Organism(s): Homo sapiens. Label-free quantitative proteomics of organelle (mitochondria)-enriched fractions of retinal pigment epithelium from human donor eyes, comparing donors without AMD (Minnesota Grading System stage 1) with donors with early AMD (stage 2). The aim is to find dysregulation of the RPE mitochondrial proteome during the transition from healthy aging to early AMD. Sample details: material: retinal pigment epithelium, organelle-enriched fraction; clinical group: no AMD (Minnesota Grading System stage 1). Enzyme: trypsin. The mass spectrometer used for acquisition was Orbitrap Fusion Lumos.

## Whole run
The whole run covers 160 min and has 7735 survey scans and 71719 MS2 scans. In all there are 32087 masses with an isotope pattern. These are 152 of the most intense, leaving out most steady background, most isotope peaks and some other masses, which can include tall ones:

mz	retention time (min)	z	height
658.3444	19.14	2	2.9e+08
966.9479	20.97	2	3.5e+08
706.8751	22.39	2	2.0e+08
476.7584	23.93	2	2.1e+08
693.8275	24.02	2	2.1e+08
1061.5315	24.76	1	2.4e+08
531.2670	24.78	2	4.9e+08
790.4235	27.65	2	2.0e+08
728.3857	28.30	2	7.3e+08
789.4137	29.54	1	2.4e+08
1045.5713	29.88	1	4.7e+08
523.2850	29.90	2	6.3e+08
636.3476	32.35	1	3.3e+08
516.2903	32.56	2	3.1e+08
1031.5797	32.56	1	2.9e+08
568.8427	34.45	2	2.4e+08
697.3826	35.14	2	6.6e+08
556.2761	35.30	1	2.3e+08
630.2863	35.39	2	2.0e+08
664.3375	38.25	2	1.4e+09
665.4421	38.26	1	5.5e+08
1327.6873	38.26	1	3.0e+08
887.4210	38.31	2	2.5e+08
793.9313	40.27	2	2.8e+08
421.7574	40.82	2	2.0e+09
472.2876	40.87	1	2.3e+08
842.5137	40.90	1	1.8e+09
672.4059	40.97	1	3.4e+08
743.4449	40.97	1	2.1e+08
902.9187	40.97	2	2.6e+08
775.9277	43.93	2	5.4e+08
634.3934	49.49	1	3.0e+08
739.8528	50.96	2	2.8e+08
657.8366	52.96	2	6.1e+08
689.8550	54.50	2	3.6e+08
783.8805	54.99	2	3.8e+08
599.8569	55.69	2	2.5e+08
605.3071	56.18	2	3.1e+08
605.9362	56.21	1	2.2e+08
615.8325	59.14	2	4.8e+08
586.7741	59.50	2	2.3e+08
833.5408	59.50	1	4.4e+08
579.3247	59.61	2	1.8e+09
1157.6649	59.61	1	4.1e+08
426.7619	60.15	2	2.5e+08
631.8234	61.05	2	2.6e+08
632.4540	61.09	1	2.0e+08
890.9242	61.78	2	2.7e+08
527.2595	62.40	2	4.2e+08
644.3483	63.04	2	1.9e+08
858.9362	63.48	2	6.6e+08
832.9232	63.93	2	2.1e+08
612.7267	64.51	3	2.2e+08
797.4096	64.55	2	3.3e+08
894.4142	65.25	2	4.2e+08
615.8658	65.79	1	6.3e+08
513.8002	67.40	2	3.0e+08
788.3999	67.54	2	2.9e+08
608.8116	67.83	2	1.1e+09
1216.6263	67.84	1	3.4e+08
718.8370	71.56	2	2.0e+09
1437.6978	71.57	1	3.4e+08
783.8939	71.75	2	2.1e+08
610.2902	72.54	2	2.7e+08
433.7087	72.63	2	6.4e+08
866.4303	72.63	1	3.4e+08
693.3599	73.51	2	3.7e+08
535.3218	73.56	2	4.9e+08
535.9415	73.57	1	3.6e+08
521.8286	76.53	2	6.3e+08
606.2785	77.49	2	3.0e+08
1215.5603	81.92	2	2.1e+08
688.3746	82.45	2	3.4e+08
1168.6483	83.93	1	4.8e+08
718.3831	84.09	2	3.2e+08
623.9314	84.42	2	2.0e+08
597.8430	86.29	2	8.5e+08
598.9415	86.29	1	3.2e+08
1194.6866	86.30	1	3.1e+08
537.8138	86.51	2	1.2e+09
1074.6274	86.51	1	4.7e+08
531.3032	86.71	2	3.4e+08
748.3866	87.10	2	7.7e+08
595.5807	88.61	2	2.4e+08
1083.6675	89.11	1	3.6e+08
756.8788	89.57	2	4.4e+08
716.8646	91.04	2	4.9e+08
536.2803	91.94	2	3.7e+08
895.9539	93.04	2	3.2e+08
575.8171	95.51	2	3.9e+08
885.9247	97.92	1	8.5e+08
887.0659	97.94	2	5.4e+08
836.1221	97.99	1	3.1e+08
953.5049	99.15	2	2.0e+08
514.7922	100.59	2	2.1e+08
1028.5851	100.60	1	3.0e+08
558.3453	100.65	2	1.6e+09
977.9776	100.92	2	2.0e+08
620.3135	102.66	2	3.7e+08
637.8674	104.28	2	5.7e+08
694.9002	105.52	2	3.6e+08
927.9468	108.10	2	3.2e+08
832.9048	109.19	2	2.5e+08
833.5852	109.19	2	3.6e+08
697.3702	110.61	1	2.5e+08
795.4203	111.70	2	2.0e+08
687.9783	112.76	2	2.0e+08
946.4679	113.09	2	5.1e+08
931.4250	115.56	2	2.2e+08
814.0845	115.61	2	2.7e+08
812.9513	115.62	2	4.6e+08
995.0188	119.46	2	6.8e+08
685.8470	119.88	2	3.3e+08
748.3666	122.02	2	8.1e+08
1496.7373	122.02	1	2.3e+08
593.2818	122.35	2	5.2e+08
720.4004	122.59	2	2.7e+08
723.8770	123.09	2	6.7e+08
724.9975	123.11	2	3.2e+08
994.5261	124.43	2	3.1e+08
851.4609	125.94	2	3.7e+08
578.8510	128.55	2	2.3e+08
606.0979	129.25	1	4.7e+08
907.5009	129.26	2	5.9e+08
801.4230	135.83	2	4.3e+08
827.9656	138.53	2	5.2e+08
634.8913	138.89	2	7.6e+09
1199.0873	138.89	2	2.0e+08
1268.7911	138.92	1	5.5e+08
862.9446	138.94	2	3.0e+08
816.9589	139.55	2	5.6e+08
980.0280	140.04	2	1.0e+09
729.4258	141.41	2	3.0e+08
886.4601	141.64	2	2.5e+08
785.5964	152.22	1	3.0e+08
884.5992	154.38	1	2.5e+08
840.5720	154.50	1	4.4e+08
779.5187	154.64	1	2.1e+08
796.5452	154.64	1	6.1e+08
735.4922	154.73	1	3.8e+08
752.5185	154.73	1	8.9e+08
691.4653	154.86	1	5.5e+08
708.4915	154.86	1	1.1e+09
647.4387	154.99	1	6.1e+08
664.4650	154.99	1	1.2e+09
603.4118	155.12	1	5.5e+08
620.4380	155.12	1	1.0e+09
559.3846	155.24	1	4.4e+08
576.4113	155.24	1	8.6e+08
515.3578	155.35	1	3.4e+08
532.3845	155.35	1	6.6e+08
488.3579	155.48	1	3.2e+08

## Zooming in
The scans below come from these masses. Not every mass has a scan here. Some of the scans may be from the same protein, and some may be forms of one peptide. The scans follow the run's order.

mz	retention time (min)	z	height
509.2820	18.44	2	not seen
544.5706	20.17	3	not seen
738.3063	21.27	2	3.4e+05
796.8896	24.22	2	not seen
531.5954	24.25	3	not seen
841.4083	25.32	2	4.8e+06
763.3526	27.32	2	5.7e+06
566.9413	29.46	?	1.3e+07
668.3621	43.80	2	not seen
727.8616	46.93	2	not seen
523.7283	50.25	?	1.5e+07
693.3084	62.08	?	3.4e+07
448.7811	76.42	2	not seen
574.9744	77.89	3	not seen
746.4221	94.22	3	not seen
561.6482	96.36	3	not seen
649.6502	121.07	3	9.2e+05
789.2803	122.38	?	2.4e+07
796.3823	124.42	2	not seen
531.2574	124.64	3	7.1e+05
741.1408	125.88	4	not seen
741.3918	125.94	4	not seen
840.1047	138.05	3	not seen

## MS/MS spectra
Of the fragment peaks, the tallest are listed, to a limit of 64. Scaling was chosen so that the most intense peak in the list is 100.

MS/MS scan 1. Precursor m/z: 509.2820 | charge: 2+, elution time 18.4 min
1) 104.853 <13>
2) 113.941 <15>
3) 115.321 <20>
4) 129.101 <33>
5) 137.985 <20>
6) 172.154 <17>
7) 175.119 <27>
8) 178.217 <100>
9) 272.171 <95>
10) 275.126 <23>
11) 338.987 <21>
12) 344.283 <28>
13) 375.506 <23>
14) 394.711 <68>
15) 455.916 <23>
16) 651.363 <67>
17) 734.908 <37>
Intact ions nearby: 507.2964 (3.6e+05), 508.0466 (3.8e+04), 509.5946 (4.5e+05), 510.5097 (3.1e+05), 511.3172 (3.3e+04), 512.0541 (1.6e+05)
Likeliest peptide: KTHHIEPR (confidence 0.98)
From: Peroxisomal bifunctional enzyme (EHHADH, Q08426)
Fragment matches: 272.171 y2; 394.711 y6^2; 651.363 y5; 175.119 y1; 275.126 int(HH)

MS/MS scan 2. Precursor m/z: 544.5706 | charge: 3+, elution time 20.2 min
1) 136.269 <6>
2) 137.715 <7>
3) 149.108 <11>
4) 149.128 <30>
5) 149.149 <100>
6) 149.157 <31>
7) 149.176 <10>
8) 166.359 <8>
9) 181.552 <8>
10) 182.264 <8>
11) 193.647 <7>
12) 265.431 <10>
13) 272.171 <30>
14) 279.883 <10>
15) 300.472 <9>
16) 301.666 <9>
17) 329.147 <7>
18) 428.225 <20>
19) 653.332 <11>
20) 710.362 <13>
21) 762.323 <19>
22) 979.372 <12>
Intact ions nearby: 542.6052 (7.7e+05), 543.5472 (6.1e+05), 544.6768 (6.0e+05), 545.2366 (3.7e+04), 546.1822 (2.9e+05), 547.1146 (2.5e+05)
Likeliest peptide: RAEAPQGC[Carbamidomethyl]SC[Carbamidomethyl]ENPR (confidence 0.90)
From: Kelch domain-containing protein 7A (KLHDC7A, Q5VTJ3)
Fragment matches: 272.171 y2; 428.225 b4; 762.323 y6; 710.362 b7; 979.372 y8; 653.332 b6; 329.147 y5-H2O^2

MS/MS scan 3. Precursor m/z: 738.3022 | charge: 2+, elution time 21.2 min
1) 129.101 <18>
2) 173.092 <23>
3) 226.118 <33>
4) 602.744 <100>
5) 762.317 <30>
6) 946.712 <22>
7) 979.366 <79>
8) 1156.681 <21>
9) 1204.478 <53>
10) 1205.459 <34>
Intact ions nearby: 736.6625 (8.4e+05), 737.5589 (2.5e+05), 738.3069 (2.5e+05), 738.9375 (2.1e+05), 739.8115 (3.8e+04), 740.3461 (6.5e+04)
Likeliest peptide: AEAPQGC[Carbamidomethyl]SC[Carbamidomethyl]ENPR (confidence 0.90)
From: Kelch domain-containing protein 7A (KLHDC7A, Q5VTJ3)
Fragment matches: 602.744 y10^2; 979.366 y8; 1204.478 y10; 226.118 int(PQ); 762.317 y6; 173.092 a2

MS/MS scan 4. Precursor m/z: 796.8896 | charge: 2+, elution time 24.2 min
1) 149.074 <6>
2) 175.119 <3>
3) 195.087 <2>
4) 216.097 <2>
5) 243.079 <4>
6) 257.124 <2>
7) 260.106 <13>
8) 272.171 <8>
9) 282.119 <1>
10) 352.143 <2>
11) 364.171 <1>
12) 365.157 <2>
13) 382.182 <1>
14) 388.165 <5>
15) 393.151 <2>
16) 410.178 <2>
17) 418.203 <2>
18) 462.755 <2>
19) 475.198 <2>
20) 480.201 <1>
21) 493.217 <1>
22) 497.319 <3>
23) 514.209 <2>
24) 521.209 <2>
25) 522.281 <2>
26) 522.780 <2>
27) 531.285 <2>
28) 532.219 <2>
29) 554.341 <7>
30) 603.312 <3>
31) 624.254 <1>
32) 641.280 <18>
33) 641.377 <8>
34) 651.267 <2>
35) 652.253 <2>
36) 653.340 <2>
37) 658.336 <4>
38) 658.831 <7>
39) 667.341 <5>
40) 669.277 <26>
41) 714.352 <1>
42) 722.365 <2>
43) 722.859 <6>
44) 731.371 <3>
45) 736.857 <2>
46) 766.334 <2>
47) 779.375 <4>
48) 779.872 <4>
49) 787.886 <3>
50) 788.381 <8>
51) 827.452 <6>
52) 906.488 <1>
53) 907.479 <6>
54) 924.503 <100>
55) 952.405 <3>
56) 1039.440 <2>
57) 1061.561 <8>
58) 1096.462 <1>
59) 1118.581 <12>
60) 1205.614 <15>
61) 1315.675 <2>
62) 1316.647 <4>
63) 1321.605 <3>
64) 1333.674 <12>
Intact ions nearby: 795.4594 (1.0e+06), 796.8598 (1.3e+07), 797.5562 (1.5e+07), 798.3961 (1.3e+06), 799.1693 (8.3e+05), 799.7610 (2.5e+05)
Likeliest peptide: MQQSGHPWSGPKPR (confidence 0.99)
From: Peroxisomal bifunctional enzyme (EHHADH, Q08426)
Fragment matches: 924.503 y8; 669.277 b6; 641.280 a6; 1205.614 y11; 260.106 b2; 1333.674 y12; 1118.581 y10; 1061.561 y9; 641.377 y6; 788.381 precursor-NH3^2; 272.171 y2; 658.831 y12-NH3^2; 554.341 y5; 722.859 y13-NH3^2; 907.479 y8-NH3; 827.452 y7; 388.165 b3; 667.341 y12^2; 1316.647 y12-NH3; 658.336 y12-H2O^2; 243.079 b2-NH3; 731.371 y13^2; 603.312 y11^2; 787.886 precursor-H2O^2; 1321.605 b12; 497.319 y4; 952.405 b8; 175.119 y1; 462.755 y8^2; 652.253 b6-NH3; 532.219 b5; 257.124 int(QQ); 531.285 y9^2; 522.780 y9-H2O^2 M+1; 651.267 b6-H2O; 653.340 int(PWSGPK); 522.281 y9-H2O^2; 722.365 y13-H2O^2; 475.198 b4; 1039.440 b9; 410.178 int(QSGH); 216.097 int(QS); 195.087 int(GH); 1315.675 y12-H2O; 514.209 b5-H2O; 766.334 b7; 282.119 int(SGH); 1096.462 b10; 906.488 y8-H2O

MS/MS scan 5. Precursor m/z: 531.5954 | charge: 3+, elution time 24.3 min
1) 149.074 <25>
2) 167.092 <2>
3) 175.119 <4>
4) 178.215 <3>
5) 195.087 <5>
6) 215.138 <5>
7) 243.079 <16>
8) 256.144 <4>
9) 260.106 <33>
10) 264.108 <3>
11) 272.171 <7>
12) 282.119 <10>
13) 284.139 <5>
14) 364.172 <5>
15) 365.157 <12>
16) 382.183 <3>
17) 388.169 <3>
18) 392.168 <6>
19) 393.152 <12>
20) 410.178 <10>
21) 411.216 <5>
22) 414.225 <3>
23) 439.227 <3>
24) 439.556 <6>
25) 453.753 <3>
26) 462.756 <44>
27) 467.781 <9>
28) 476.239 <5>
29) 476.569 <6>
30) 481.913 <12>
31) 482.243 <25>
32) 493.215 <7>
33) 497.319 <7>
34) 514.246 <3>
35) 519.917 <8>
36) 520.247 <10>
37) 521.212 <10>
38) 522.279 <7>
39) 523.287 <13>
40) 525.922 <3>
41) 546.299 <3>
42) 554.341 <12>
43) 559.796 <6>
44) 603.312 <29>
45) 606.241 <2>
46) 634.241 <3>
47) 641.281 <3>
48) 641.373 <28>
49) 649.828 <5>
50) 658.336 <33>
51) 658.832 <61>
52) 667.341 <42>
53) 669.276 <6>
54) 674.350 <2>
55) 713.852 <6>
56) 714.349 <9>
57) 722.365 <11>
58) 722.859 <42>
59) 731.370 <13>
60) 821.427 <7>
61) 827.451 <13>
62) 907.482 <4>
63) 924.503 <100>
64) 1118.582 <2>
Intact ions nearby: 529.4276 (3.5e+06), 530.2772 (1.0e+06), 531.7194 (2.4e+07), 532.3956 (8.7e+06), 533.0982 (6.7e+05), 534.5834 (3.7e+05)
The same neutral mass as scan 4, at another charge and at about the same time. Shared peaks include that scan's y6, y7, y8, y8^2, y10, y11^2, y12^2 and y13^2.
Likeliest peptide: MQQSGHPWSGPKPR (confidence 0.99)
From: Peroxisomal bifunctional enzyme (EHHADH, Q08426)
Fragment matches: 924.503 y8; 658.832 y12-NH3^2; 462.756 y8^2; 667.341 y12^2; 722.859 y13-NH3^2; 260.106 b2; 658.336 y12-H2O^2; 603.312 y11^2; 641.373 y6; 243.079 b2-NH3; 827.451 y7; 731.370 y13^2; 554.341 y5; 722.365 y13-H2O^2; 410.178 int(QSGH); 282.119 int(SGH); 522.279 y9-H2O^2; 272.171 y2; 497.319 y4; 559.796 y10^2; 669.276 b6; 284.139 int(PW); 195.087 int(GH); 256.144 int(PW-CO); 175.119 y1; 907.482 y8-NH3; 414.225 y7^2; 525.922 precursor-NH3^3; 641.281 a6; 453.753 y8-H2O^2; 264.108 int(SGH-H2O); 1118.582 y10; 167.092 int(GH-CO)

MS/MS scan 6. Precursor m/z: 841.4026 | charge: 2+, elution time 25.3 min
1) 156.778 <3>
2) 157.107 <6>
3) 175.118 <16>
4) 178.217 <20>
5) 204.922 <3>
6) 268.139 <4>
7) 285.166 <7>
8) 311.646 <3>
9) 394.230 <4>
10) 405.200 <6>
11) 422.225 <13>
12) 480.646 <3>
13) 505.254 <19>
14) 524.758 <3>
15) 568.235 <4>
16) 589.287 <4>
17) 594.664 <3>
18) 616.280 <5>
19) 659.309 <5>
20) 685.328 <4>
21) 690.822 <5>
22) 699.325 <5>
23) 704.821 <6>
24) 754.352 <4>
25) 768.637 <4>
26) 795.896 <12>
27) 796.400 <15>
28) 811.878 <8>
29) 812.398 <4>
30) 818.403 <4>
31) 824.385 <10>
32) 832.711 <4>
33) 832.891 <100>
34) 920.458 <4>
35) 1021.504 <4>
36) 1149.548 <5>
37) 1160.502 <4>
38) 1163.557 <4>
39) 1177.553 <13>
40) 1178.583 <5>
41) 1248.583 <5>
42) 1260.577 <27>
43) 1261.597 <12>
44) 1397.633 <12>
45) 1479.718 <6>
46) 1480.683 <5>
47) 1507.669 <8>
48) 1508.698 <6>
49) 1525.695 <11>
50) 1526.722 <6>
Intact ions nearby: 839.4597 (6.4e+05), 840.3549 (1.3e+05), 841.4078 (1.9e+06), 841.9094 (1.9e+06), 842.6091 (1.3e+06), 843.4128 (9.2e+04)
Likeliest peptide: RQHPGC[Carbamidomethyl]LAQEAC[Carbamidomethyl]VR (confidence 0.99)
From: Peroxisomal bifunctional enzyme (EHHADH, Q08426)
Fragment matches: 832.891 precursor-NH3^2; 1260.577 y11; 505.254 y4; 175.118 y1; 422.225 b3; 1177.553 b10; 1397.633 y12; 1525.695 y13; 1507.669 b13; 285.166 b2; 157.107 y1-H2O; 405.200 b3-NH3; 704.821 b12^2; 699.325 y12^2; 616.280 y5-H2O; 1248.583 b11; 1149.548 a10; 754.352 b13^2; 268.139 b2-NH3; 589.287 b10^2; 920.458 b8; 394.230 a3; 524.758 b9^2

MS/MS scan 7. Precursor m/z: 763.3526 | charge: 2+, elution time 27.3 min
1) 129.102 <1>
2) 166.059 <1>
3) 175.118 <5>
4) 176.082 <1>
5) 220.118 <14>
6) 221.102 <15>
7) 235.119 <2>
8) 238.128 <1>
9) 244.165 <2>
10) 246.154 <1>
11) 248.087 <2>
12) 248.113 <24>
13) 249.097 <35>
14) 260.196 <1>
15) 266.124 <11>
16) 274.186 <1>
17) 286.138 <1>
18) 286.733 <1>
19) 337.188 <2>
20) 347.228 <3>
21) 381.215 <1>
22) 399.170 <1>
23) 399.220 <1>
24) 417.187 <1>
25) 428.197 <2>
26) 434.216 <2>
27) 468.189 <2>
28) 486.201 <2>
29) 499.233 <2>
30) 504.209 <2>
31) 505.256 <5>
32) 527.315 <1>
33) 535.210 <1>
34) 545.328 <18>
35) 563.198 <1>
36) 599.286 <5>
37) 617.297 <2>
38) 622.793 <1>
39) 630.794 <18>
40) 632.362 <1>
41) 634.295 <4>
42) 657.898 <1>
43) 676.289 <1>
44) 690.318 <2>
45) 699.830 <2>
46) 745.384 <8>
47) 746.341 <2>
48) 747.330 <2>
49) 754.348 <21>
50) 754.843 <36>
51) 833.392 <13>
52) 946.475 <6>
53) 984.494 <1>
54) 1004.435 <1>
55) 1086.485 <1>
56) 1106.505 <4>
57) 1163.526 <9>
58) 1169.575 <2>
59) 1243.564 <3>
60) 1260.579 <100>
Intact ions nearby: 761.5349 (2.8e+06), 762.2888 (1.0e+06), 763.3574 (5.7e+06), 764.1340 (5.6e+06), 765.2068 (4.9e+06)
Against scan 6, this peptide measures about 156.10 Da lighter. Recurring here: scan 6's y1, y4 and y11. Moved by the same mass, divided by the ion's charge: that scan's b3 to 266.124 (b2 here), b13^2 to 676.289 (b12^2 here).
Likeliest peptide: QHPGC[Carbamidomethyl]LAQEAC[Carbamidomethyl]VR (confidence 0.99)
From: Peroxisomal bifunctional enzyme (EHHADH, Q08426)
Fragment matches: 1260.579 y11; 754.843 precursor-NH3^2; 249.097 b2-NH3; 248.113 b2-H2O; 754.348 precursor-H2O^2; 630.794 y11^2; 833.392 y7; 266.124 b2; 1163.526 y10; 946.475 y8; 505.256 y4; 175.118 y1; 634.295 y5; 1106.505 y9; 690.318 y12-H2O^2; 746.341 b7-H2O; 428.197 int(PGC[Carbamidomethyl]L); 499.233 int(PGC[Carbamidomethyl]LA); 434.216 y3; 235.119 int(HP); 563.198 b5-NH3; 238.128 a2; 274.186 y2; 676.289 b12^2; 417.187 y3-NH3

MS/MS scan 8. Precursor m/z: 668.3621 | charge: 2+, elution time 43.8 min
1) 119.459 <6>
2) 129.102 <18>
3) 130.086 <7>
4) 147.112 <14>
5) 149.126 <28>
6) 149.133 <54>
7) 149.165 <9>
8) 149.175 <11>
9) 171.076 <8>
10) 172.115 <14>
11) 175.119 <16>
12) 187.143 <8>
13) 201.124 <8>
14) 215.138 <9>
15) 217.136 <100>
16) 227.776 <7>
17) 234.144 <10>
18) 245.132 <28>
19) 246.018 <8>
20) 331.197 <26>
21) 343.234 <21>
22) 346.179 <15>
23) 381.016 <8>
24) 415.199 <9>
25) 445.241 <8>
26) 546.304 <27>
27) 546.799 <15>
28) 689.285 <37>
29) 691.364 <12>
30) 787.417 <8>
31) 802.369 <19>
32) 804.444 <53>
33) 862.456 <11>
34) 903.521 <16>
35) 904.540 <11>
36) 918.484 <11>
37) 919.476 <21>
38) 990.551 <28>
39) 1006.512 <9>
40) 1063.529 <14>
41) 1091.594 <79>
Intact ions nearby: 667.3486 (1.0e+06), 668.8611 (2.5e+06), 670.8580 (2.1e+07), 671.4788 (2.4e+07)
Likeliest peptide: MITSVLEKEASK (confidence 0.99)
From: Peroxisomal bifunctional enzyme (EHHADH, Q08426)
Fragment matches: 217.136 a2; 1091.594 y10; 804.444 y7; 990.551 y9; 245.132 b2; 546.304 y10^2; 129.102 y1-H2O; 903.521 y8; 346.179 b3; 147.112 y1; 691.364 y6; 234.144 y2; 415.199 b4-H2O; 215.138 int(IT); 787.417 y7-NH3; 187.143 int(IT-CO); 130.086 y1-NH3

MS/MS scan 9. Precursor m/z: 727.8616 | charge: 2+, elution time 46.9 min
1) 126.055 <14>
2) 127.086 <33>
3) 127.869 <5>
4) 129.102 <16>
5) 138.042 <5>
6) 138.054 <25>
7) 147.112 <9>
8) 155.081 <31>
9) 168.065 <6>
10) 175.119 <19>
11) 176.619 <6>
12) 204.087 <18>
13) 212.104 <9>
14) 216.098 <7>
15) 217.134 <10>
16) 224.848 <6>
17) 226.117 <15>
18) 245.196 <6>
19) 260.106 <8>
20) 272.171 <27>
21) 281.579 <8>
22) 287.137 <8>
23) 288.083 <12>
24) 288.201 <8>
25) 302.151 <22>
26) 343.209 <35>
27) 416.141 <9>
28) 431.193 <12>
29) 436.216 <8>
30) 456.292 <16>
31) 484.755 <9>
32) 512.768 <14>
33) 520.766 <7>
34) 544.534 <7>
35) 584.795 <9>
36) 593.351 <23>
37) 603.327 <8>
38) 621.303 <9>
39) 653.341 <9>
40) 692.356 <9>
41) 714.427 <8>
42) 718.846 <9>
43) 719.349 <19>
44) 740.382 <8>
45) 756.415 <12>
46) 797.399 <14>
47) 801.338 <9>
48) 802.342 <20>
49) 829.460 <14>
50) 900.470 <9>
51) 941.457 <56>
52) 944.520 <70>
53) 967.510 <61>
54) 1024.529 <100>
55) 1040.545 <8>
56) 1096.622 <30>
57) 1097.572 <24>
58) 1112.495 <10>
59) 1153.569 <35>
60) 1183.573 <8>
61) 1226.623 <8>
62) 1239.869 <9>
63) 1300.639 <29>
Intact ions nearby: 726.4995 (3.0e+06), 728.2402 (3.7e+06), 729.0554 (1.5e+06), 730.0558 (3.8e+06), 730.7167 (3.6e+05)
Likeliest peptide: GPFEGPNYHIAPR (confidence 0.99)
From: Medium-wave-sensitive opsin 2 (OPN1MW2, P0DN77) (or a close relative)
Fragment matches: 1024.529 y9; 967.510 y8; 343.209 y3; 1153.569 y10; 127.086 a2; 155.081 b2; 1300.639 y11; 272.171 y2; 593.351 y5; 302.151 b3; 175.119 y1; 719.349 precursor-NH3^2; 456.292 y4; 512.768 y9^2; 431.193 b4; 756.415 y6; 212.104 int(PN)

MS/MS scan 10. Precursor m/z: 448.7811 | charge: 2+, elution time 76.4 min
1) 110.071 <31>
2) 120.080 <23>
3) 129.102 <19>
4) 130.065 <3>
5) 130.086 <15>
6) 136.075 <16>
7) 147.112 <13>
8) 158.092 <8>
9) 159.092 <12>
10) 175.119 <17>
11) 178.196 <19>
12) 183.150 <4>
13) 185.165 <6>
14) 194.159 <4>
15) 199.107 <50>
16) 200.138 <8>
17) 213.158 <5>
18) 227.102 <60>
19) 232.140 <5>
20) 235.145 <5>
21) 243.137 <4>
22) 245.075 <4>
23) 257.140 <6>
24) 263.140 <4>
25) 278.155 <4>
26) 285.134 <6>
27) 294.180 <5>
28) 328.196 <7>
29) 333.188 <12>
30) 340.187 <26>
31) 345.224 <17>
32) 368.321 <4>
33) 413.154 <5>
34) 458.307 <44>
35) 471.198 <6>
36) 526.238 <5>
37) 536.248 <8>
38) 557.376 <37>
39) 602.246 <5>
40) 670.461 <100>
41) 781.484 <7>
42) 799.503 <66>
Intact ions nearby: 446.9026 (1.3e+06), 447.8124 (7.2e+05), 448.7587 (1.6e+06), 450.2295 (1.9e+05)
Likeliest peptide: PELVLLGR (confidence 0.99)
From: Selenoprotein M (SELENOM, Q8WWX9)
Fragment matches: 670.461 y6; 799.503 y7; 227.102 b2; 199.107 a2; 458.307 y4; 557.376 y5; 340.187 b3; 175.119 y1; 345.224 y3; 158.092 y1-NH3; 328.196 y3-NH3; 185.165 int(LV-CO); 232.140 y2; 213.158 int(LV)

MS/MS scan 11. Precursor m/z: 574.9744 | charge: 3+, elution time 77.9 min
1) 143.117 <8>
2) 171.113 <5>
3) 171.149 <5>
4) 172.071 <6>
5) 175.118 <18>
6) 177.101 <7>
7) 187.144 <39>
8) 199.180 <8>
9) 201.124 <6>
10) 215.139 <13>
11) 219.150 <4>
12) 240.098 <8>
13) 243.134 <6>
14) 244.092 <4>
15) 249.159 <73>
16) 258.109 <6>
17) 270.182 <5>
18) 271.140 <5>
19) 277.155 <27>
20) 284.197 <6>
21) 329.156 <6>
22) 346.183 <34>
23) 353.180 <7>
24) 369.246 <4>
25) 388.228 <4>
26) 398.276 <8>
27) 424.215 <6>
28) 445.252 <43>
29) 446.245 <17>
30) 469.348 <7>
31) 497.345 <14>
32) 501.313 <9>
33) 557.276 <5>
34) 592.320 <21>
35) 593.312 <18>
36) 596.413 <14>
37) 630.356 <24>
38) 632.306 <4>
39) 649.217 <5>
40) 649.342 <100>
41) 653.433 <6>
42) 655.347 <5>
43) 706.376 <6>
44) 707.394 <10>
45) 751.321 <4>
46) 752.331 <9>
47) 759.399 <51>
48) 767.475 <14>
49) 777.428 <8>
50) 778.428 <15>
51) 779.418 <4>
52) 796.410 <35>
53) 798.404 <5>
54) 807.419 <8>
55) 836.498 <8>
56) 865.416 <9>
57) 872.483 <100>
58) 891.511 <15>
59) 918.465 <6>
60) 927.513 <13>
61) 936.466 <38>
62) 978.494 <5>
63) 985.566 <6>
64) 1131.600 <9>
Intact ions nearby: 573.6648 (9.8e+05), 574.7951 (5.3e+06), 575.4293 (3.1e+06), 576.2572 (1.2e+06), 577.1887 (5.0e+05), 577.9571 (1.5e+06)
Likeliest peptide: KIGVVVGNC[Carbamidomethyl]FGFVGNR (confidence 0.99)
From: Peroxisomal bifunctional enzyme (EHHADH, Q08426)
Fragment matches: 649.342 y6; 445.252 y4; 796.410 y7; 346.183 y3; 592.320 y5; 175.118 y1; 767.475 b8; 497.345 b5; 596.413 b6; 927.513 b9; 1131.600 b11; 398.276 b4; 469.348 a5; 653.433 b7; 329.156 y3-NH3; 271.140 int(VGN); 270.182 int(IGV)

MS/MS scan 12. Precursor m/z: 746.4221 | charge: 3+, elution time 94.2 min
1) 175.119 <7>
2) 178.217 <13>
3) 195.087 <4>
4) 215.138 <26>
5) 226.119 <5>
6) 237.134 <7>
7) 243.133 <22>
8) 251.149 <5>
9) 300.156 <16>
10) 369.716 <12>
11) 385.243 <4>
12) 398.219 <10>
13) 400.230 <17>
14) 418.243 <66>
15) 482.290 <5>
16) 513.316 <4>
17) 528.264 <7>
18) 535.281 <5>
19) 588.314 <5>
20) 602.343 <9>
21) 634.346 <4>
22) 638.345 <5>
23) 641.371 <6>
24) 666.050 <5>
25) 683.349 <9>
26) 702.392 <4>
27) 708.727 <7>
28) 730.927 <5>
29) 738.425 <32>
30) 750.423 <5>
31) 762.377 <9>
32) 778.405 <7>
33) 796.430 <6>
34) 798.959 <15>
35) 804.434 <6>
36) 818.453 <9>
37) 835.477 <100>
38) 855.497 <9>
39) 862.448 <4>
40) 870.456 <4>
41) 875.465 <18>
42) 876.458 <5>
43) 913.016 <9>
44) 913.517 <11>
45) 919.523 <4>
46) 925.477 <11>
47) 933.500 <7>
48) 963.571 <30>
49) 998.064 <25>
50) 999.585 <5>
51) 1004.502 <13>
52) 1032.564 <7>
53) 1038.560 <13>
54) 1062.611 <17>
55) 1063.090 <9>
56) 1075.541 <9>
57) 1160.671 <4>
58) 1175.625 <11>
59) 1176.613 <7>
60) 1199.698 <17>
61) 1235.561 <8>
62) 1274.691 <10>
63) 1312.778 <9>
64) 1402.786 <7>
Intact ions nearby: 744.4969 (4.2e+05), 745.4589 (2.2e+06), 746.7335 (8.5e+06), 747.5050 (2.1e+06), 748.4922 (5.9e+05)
Likeliest peptide: none found

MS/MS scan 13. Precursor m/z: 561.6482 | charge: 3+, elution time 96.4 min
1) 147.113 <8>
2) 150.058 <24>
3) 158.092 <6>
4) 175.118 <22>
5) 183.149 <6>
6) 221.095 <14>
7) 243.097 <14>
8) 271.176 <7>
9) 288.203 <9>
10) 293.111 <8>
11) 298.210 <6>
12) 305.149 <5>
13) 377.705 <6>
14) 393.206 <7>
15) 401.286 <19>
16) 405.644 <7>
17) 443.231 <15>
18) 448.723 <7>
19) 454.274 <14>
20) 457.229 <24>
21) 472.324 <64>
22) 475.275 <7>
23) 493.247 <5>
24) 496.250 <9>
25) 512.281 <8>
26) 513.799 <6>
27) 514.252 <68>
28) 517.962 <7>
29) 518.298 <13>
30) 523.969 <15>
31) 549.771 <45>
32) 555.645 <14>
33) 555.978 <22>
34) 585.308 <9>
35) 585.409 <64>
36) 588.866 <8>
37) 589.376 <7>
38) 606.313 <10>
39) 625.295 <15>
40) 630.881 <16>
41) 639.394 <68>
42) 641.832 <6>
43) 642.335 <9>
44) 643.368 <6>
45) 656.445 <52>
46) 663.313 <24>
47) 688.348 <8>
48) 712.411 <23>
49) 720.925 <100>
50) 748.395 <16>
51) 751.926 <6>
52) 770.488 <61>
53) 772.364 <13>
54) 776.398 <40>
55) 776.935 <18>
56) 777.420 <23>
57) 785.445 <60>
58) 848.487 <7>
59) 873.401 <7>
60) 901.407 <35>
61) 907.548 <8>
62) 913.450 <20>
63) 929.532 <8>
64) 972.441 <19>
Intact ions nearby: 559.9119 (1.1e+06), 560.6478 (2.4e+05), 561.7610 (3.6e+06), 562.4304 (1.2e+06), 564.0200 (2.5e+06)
Likeliest peptide: [Acetyl]-AEYTRLHNALALIR (confidence 0.99)
From: Peroxisomal bifunctional enzyme (EHHADH, Q08426)
Fragment matches: 720.925 y12^2; 639.394 y11^2; 514.252 b8^2; 472.324 y4; 585.409 y5; 770.488 y7; 785.445 y13^2; 656.445 y6; 549.771 b9^2; 776.398 b6; 457.229 b7^2; 663.313 b5; 712.411 y12-NH3^2; 555.978 precursor-NH3^3; 175.118 y1; 913.450 b7; 401.286 y3; 776.935 y13-NH3^2; 630.881 y11-NH3^2; 748.395 a6; 523.969 y13^3; 243.097 b2; 555.645 precursor-H2O^3; 454.274 y8^2; 606.313 b10^2; 642.335 b11^2 M+1; 288.203 y2; 588.866 y10^2; 907.548 y8; 293.111 int(EY); 271.176 y2-NH3; 158.092 y1-NH3; 641.832 b11^2; 298.210 int(LAL)

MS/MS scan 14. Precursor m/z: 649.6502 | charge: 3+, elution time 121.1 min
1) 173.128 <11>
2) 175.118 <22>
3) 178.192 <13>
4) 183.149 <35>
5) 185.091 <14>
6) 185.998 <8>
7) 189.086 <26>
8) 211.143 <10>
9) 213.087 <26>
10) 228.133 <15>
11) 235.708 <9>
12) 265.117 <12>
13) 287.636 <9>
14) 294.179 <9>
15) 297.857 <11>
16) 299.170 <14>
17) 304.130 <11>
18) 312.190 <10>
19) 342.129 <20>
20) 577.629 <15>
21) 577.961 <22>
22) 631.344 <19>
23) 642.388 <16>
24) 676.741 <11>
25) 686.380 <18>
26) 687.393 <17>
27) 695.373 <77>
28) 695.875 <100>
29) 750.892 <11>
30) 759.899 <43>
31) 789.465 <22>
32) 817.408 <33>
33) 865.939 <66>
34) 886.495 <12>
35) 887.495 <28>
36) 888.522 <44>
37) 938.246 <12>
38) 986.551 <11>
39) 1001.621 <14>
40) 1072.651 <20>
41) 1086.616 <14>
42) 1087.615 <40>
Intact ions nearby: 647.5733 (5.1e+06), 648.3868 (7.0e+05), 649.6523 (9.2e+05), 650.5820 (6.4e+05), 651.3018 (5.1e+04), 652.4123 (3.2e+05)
Likeliest peptide: DTPDEPWAFPAREFLR (confidence 0.90)
From: Staphylococcal nuclease domain-containing protein 1 (SND1, Q7KZF4)
Fragment matches: 695.875 y11^2 M+1; 695.373 y11^2; 865.939 y14^2; 888.522 y7; 759.899 y12^2; 817.408 y13^2; 189.086 a2; 175.118 y1; 577.961 y14^3 M+1; 342.129 int(PDE); 686.380 y11-H2O^2; 577.629 y14^3; 750.892 y12-H2O^2

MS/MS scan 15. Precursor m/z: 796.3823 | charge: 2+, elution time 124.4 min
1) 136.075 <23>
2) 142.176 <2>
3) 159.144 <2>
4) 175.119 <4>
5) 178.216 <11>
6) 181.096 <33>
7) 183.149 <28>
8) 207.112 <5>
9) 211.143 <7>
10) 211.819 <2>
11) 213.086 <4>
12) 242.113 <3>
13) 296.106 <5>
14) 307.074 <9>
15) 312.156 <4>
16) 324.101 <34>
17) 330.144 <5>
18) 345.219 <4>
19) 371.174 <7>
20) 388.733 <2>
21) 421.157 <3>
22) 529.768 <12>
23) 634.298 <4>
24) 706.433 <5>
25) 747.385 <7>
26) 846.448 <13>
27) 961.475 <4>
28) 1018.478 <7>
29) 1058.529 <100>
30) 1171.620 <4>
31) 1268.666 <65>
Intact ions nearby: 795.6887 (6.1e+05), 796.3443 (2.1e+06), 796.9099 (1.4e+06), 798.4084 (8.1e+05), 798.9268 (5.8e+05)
Likeliest peptide: YC[Carbamidomethyl]PIPDVLC[Carbamidomethyl]ELGR (confidence 0.99)
From: Peroxisomal bifunctional enzyme (EHHADH, Q08426)
Fragment matches: 1058.529 y9; 1268.666 y11; 324.101 b2; 183.149 int(PI-CO); 136.075 immonium Y; 846.448 y7; 529.768 y9^2; 747.385 y6; 371.174 int(C[Carbamidomethyl]PI); 211.143 int(PI); 296.106 a2; 634.298 y5; 213.086 int(PD); 175.119 y1; 1171.620 y10; 961.475 y8; 312.156 int(PDV); 421.157 b3

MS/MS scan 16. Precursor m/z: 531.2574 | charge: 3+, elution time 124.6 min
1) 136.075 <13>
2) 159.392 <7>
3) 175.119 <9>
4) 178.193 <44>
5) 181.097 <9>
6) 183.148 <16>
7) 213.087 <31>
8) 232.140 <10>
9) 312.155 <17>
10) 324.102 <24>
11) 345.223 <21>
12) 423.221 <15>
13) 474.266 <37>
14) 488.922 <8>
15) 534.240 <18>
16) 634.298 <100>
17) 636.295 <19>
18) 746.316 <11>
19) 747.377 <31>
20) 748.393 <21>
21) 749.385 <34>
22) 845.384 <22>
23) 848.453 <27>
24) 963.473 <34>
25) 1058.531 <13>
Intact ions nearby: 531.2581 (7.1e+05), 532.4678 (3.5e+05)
Same neutral mass as scan 15, in a different charge state and at about the same time. The peaks in common include that scan's b2, y1, y5, y6 and y9.
Likeliest peptide: YC[Carbamidomethyl]PIPDVLC[Carbamidomethyl]ELGR (confidence 0.99)
From: Peroxisomal bifunctional enzyme (EHHADH, Q08426)
Fragment matches: 634.298 y5; 474.266 y4; 213.087 int(PD); 747.377 y6; 324.102 b2; 845.384 b7; 345.223 y3; 534.240 b4; 312.155 int(PDV); 423.221 int(PIPD); 136.075 immonium Y; 1058.531 y9; 746.316 b6; 232.140 y2; 175.119 y1

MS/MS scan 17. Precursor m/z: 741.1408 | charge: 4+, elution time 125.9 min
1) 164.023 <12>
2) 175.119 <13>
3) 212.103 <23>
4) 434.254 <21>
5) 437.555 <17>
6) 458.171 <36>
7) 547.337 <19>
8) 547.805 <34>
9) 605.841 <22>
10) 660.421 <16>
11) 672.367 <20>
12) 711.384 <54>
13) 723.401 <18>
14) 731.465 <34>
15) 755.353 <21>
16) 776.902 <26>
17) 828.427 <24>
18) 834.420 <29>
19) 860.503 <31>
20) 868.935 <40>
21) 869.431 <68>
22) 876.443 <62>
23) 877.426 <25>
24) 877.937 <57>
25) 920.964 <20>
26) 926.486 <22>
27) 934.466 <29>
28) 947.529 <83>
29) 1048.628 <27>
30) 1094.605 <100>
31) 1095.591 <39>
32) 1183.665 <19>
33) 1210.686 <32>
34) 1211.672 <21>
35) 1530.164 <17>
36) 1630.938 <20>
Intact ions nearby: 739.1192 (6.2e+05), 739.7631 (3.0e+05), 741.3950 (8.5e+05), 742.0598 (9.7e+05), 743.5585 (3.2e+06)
Likeliest peptide: RLC[Carbamidomethyl]NKPIQSLPNMDSIFSEALLKMR (confidence 0.99)
From: Peroxisomal bifunctional enzyme (EHHADH, Q08426)
Fragment matches: 1094.605 y9; 947.529 y8; 869.431 b15-NH3^2; 876.443 y15^2; 877.937 b15^2; 711.384 b12^2; 868.935 b15-H2O^2; 458.171 int(PNMD); 731.465 y6; 547.805 y9^2; 1210.686 b10; 860.503 y7; 834.420 b14^2; 934.466 b16^2; 776.902 b13^2; 212.103 int(PN); 605.841 b10^2; 434.254 y3; 672.367 b5; 547.337 y4; 660.421 y5; 175.119 y1

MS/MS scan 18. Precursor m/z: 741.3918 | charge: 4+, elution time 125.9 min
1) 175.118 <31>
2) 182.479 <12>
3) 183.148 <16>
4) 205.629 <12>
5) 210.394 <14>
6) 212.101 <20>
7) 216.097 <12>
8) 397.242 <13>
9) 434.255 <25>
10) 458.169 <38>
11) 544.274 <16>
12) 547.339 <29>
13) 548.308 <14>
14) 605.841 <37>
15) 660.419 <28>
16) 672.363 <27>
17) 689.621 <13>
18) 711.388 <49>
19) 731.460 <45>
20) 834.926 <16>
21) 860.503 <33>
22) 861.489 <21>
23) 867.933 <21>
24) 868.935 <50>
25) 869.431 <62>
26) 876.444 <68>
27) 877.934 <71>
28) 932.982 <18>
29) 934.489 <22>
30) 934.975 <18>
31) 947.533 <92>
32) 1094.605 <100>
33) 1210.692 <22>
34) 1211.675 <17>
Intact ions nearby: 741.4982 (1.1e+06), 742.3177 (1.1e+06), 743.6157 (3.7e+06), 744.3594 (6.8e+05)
Likeliest peptide: RLC[Carbamidomethyl]NKPIQSLPNMDSIFSEALLKMR via the M+1 peak (confidence 0.99)
From: Peroxisomal bifunctional enzyme (EHHADH, Q08426)
Fragment matches: 1094.605 y9; 947.533 y8; 877.934 b15^2; 876.444 y15^2; 869.431 b15-NH3^2; 868.935 b15-H2O^2; 711.388 b12^2; 731.460 y6; 458.169 int(PNMD); 605.841 b10^2; 860.503 y7; 175.118 y1; 547.339 y4; 660.419 y5; 672.363 b5; 434.255 y3; 934.489 b16^2; 867.933 y15-NH3^2; 212.101 int(PN); 932.982 y16^2; 544.274 b4; 216.097 int(QS)

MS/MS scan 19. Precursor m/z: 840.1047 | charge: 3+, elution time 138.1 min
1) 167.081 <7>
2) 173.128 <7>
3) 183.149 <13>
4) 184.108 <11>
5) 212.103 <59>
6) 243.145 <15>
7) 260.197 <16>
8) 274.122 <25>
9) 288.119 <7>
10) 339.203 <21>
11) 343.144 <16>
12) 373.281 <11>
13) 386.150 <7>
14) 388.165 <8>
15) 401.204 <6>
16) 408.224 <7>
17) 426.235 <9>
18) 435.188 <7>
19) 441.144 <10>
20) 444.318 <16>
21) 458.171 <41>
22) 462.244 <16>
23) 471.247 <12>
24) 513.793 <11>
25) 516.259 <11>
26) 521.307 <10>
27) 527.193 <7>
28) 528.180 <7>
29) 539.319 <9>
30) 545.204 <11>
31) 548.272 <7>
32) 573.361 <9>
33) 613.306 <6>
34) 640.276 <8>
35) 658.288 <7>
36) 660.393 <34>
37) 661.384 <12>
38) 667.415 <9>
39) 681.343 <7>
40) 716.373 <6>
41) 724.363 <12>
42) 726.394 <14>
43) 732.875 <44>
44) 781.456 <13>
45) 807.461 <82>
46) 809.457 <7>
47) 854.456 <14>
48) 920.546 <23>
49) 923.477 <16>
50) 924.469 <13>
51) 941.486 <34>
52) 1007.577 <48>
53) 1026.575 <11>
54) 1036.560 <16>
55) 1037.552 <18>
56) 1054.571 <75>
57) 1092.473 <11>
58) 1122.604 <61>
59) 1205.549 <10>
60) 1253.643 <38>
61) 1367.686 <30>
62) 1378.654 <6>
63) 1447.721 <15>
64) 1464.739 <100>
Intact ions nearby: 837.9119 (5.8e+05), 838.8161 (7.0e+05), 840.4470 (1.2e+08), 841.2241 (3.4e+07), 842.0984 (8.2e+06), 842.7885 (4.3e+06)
Likeliest peptide: LC[Carbamidomethyl]NKPIQSLPNMDSIFSEALLK (confidence 0.99)
From: Peroxisomal bifunctional enzyme (EHHADH, Q08426)
Fragment matches: 1464.739 y13; 807.461 y7; 1054.571 b9; 1122.604 y10; 212.103 int(PN); 1007.577 y9; 732.875 y13^2; 458.171 int(PNMD); 1253.643 y11; 941.486 b8; 660.393 y6; 1367.686 y12; 274.122 b2; 920.546 y8; 339.203 int(PIQ); 1037.552 b9-NH3; 923.477 b8-H2O; 444.318 y4; 462.244 b8-H2O^2; 1036.560 b9-H2O; 260.197 y2; 343.144 int(PNM); 243.145 int(NK); 1447.721 y13-NH3; 854.456 b7; 726.394 b6; 924.469 b8-NH3; 471.247 b8^2; 724.363 y13-NH3^2; 1026.575 a9; 545.204 int(PNMDS); 184.108 int(PN-CO); 516.259 b4; 373.281 y3; 426.235 int(PIQS); 539.319 int(PIQSL); 573.361 y5; 388.165 b3; 288.119 int(SEA); 435.188 int(FSEA); 658.288 int(PNMDSI); 401.204 int(SEAL)

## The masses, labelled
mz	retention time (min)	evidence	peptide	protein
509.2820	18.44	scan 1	KTHHIEPR	EHHADH
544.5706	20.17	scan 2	RAEAPQGC[Carbamidomethyl]SC[Carbamidomethyl]ENPR	KLHDC7A
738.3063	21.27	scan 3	AEAPQGC[Carbamidomethyl]SC[Carbamidomethyl]ENPR	KLHDC7A
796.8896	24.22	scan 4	MQQSGHPWSGPKPR	EHHADH
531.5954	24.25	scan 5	MQQSGHPWSGPKPR	EHHADH
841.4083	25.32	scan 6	RQHPGC[Carbamidomethyl]LAQEAC[Carbamidomethyl]VR	EHHADH
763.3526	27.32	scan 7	QHPGC[Carbamidomethyl]LAQEAC[Carbamidomethyl]VR	EHHADH
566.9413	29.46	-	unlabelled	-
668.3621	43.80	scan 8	MITSVLEKEASK	EHHADH
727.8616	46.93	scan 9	GPFEGPNYHIAPR	OPN1MW2 (or a close relative)
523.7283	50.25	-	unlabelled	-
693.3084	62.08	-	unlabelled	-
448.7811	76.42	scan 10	PELVLLGR	SELENOM
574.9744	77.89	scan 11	KIGVVVGNC[Carbamidomethyl]FGFVGNR	EHHADH
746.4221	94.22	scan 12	unlabelled	-
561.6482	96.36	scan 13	[Acetyl]-AEYTRLHNALALIR	EHHADH
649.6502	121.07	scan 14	DTPDEPWAFPAREFLR	SND1
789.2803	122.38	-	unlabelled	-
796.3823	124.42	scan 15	YC[Carbamidomethyl]PIPDVLC[Carbamidomethyl]ELGR	EHHADH
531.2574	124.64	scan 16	YC[Carbamidomethyl]PIPDVLC[Carbamidomethyl]ELGR	EHHADH
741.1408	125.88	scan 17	RLC[Carbamidomethyl]NKPIQSLPNMDSIFSEALLKMR	EHHADH
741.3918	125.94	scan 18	RLC[Carbamidomethyl]NKPIQSLPNMDSIFSEALLKMR via the M+1 peak	EHHADH
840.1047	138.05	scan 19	LC[Carbamidomethyl]NKPIQSLPNMDSIFSEALLK	EHHADH

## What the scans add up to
- Scans 1, 4, 5, 6, 7, 8, 11, 13, 15, 16, 17, 18 and 19: 10 peptides of Peroxisomal bifunctional enzyme (EHHADH, Q08426). These scans cover residues 2-15, 197-235, 339-364, 468-483, 558-570 and 605-612 of its 723 residues.
- Scans 2 and 3: 2 peptides of Kelch domain-containing protein 7A (KLHDC7A, Q5VTJ3). These scans cover residues 88-101 of its 777 residues.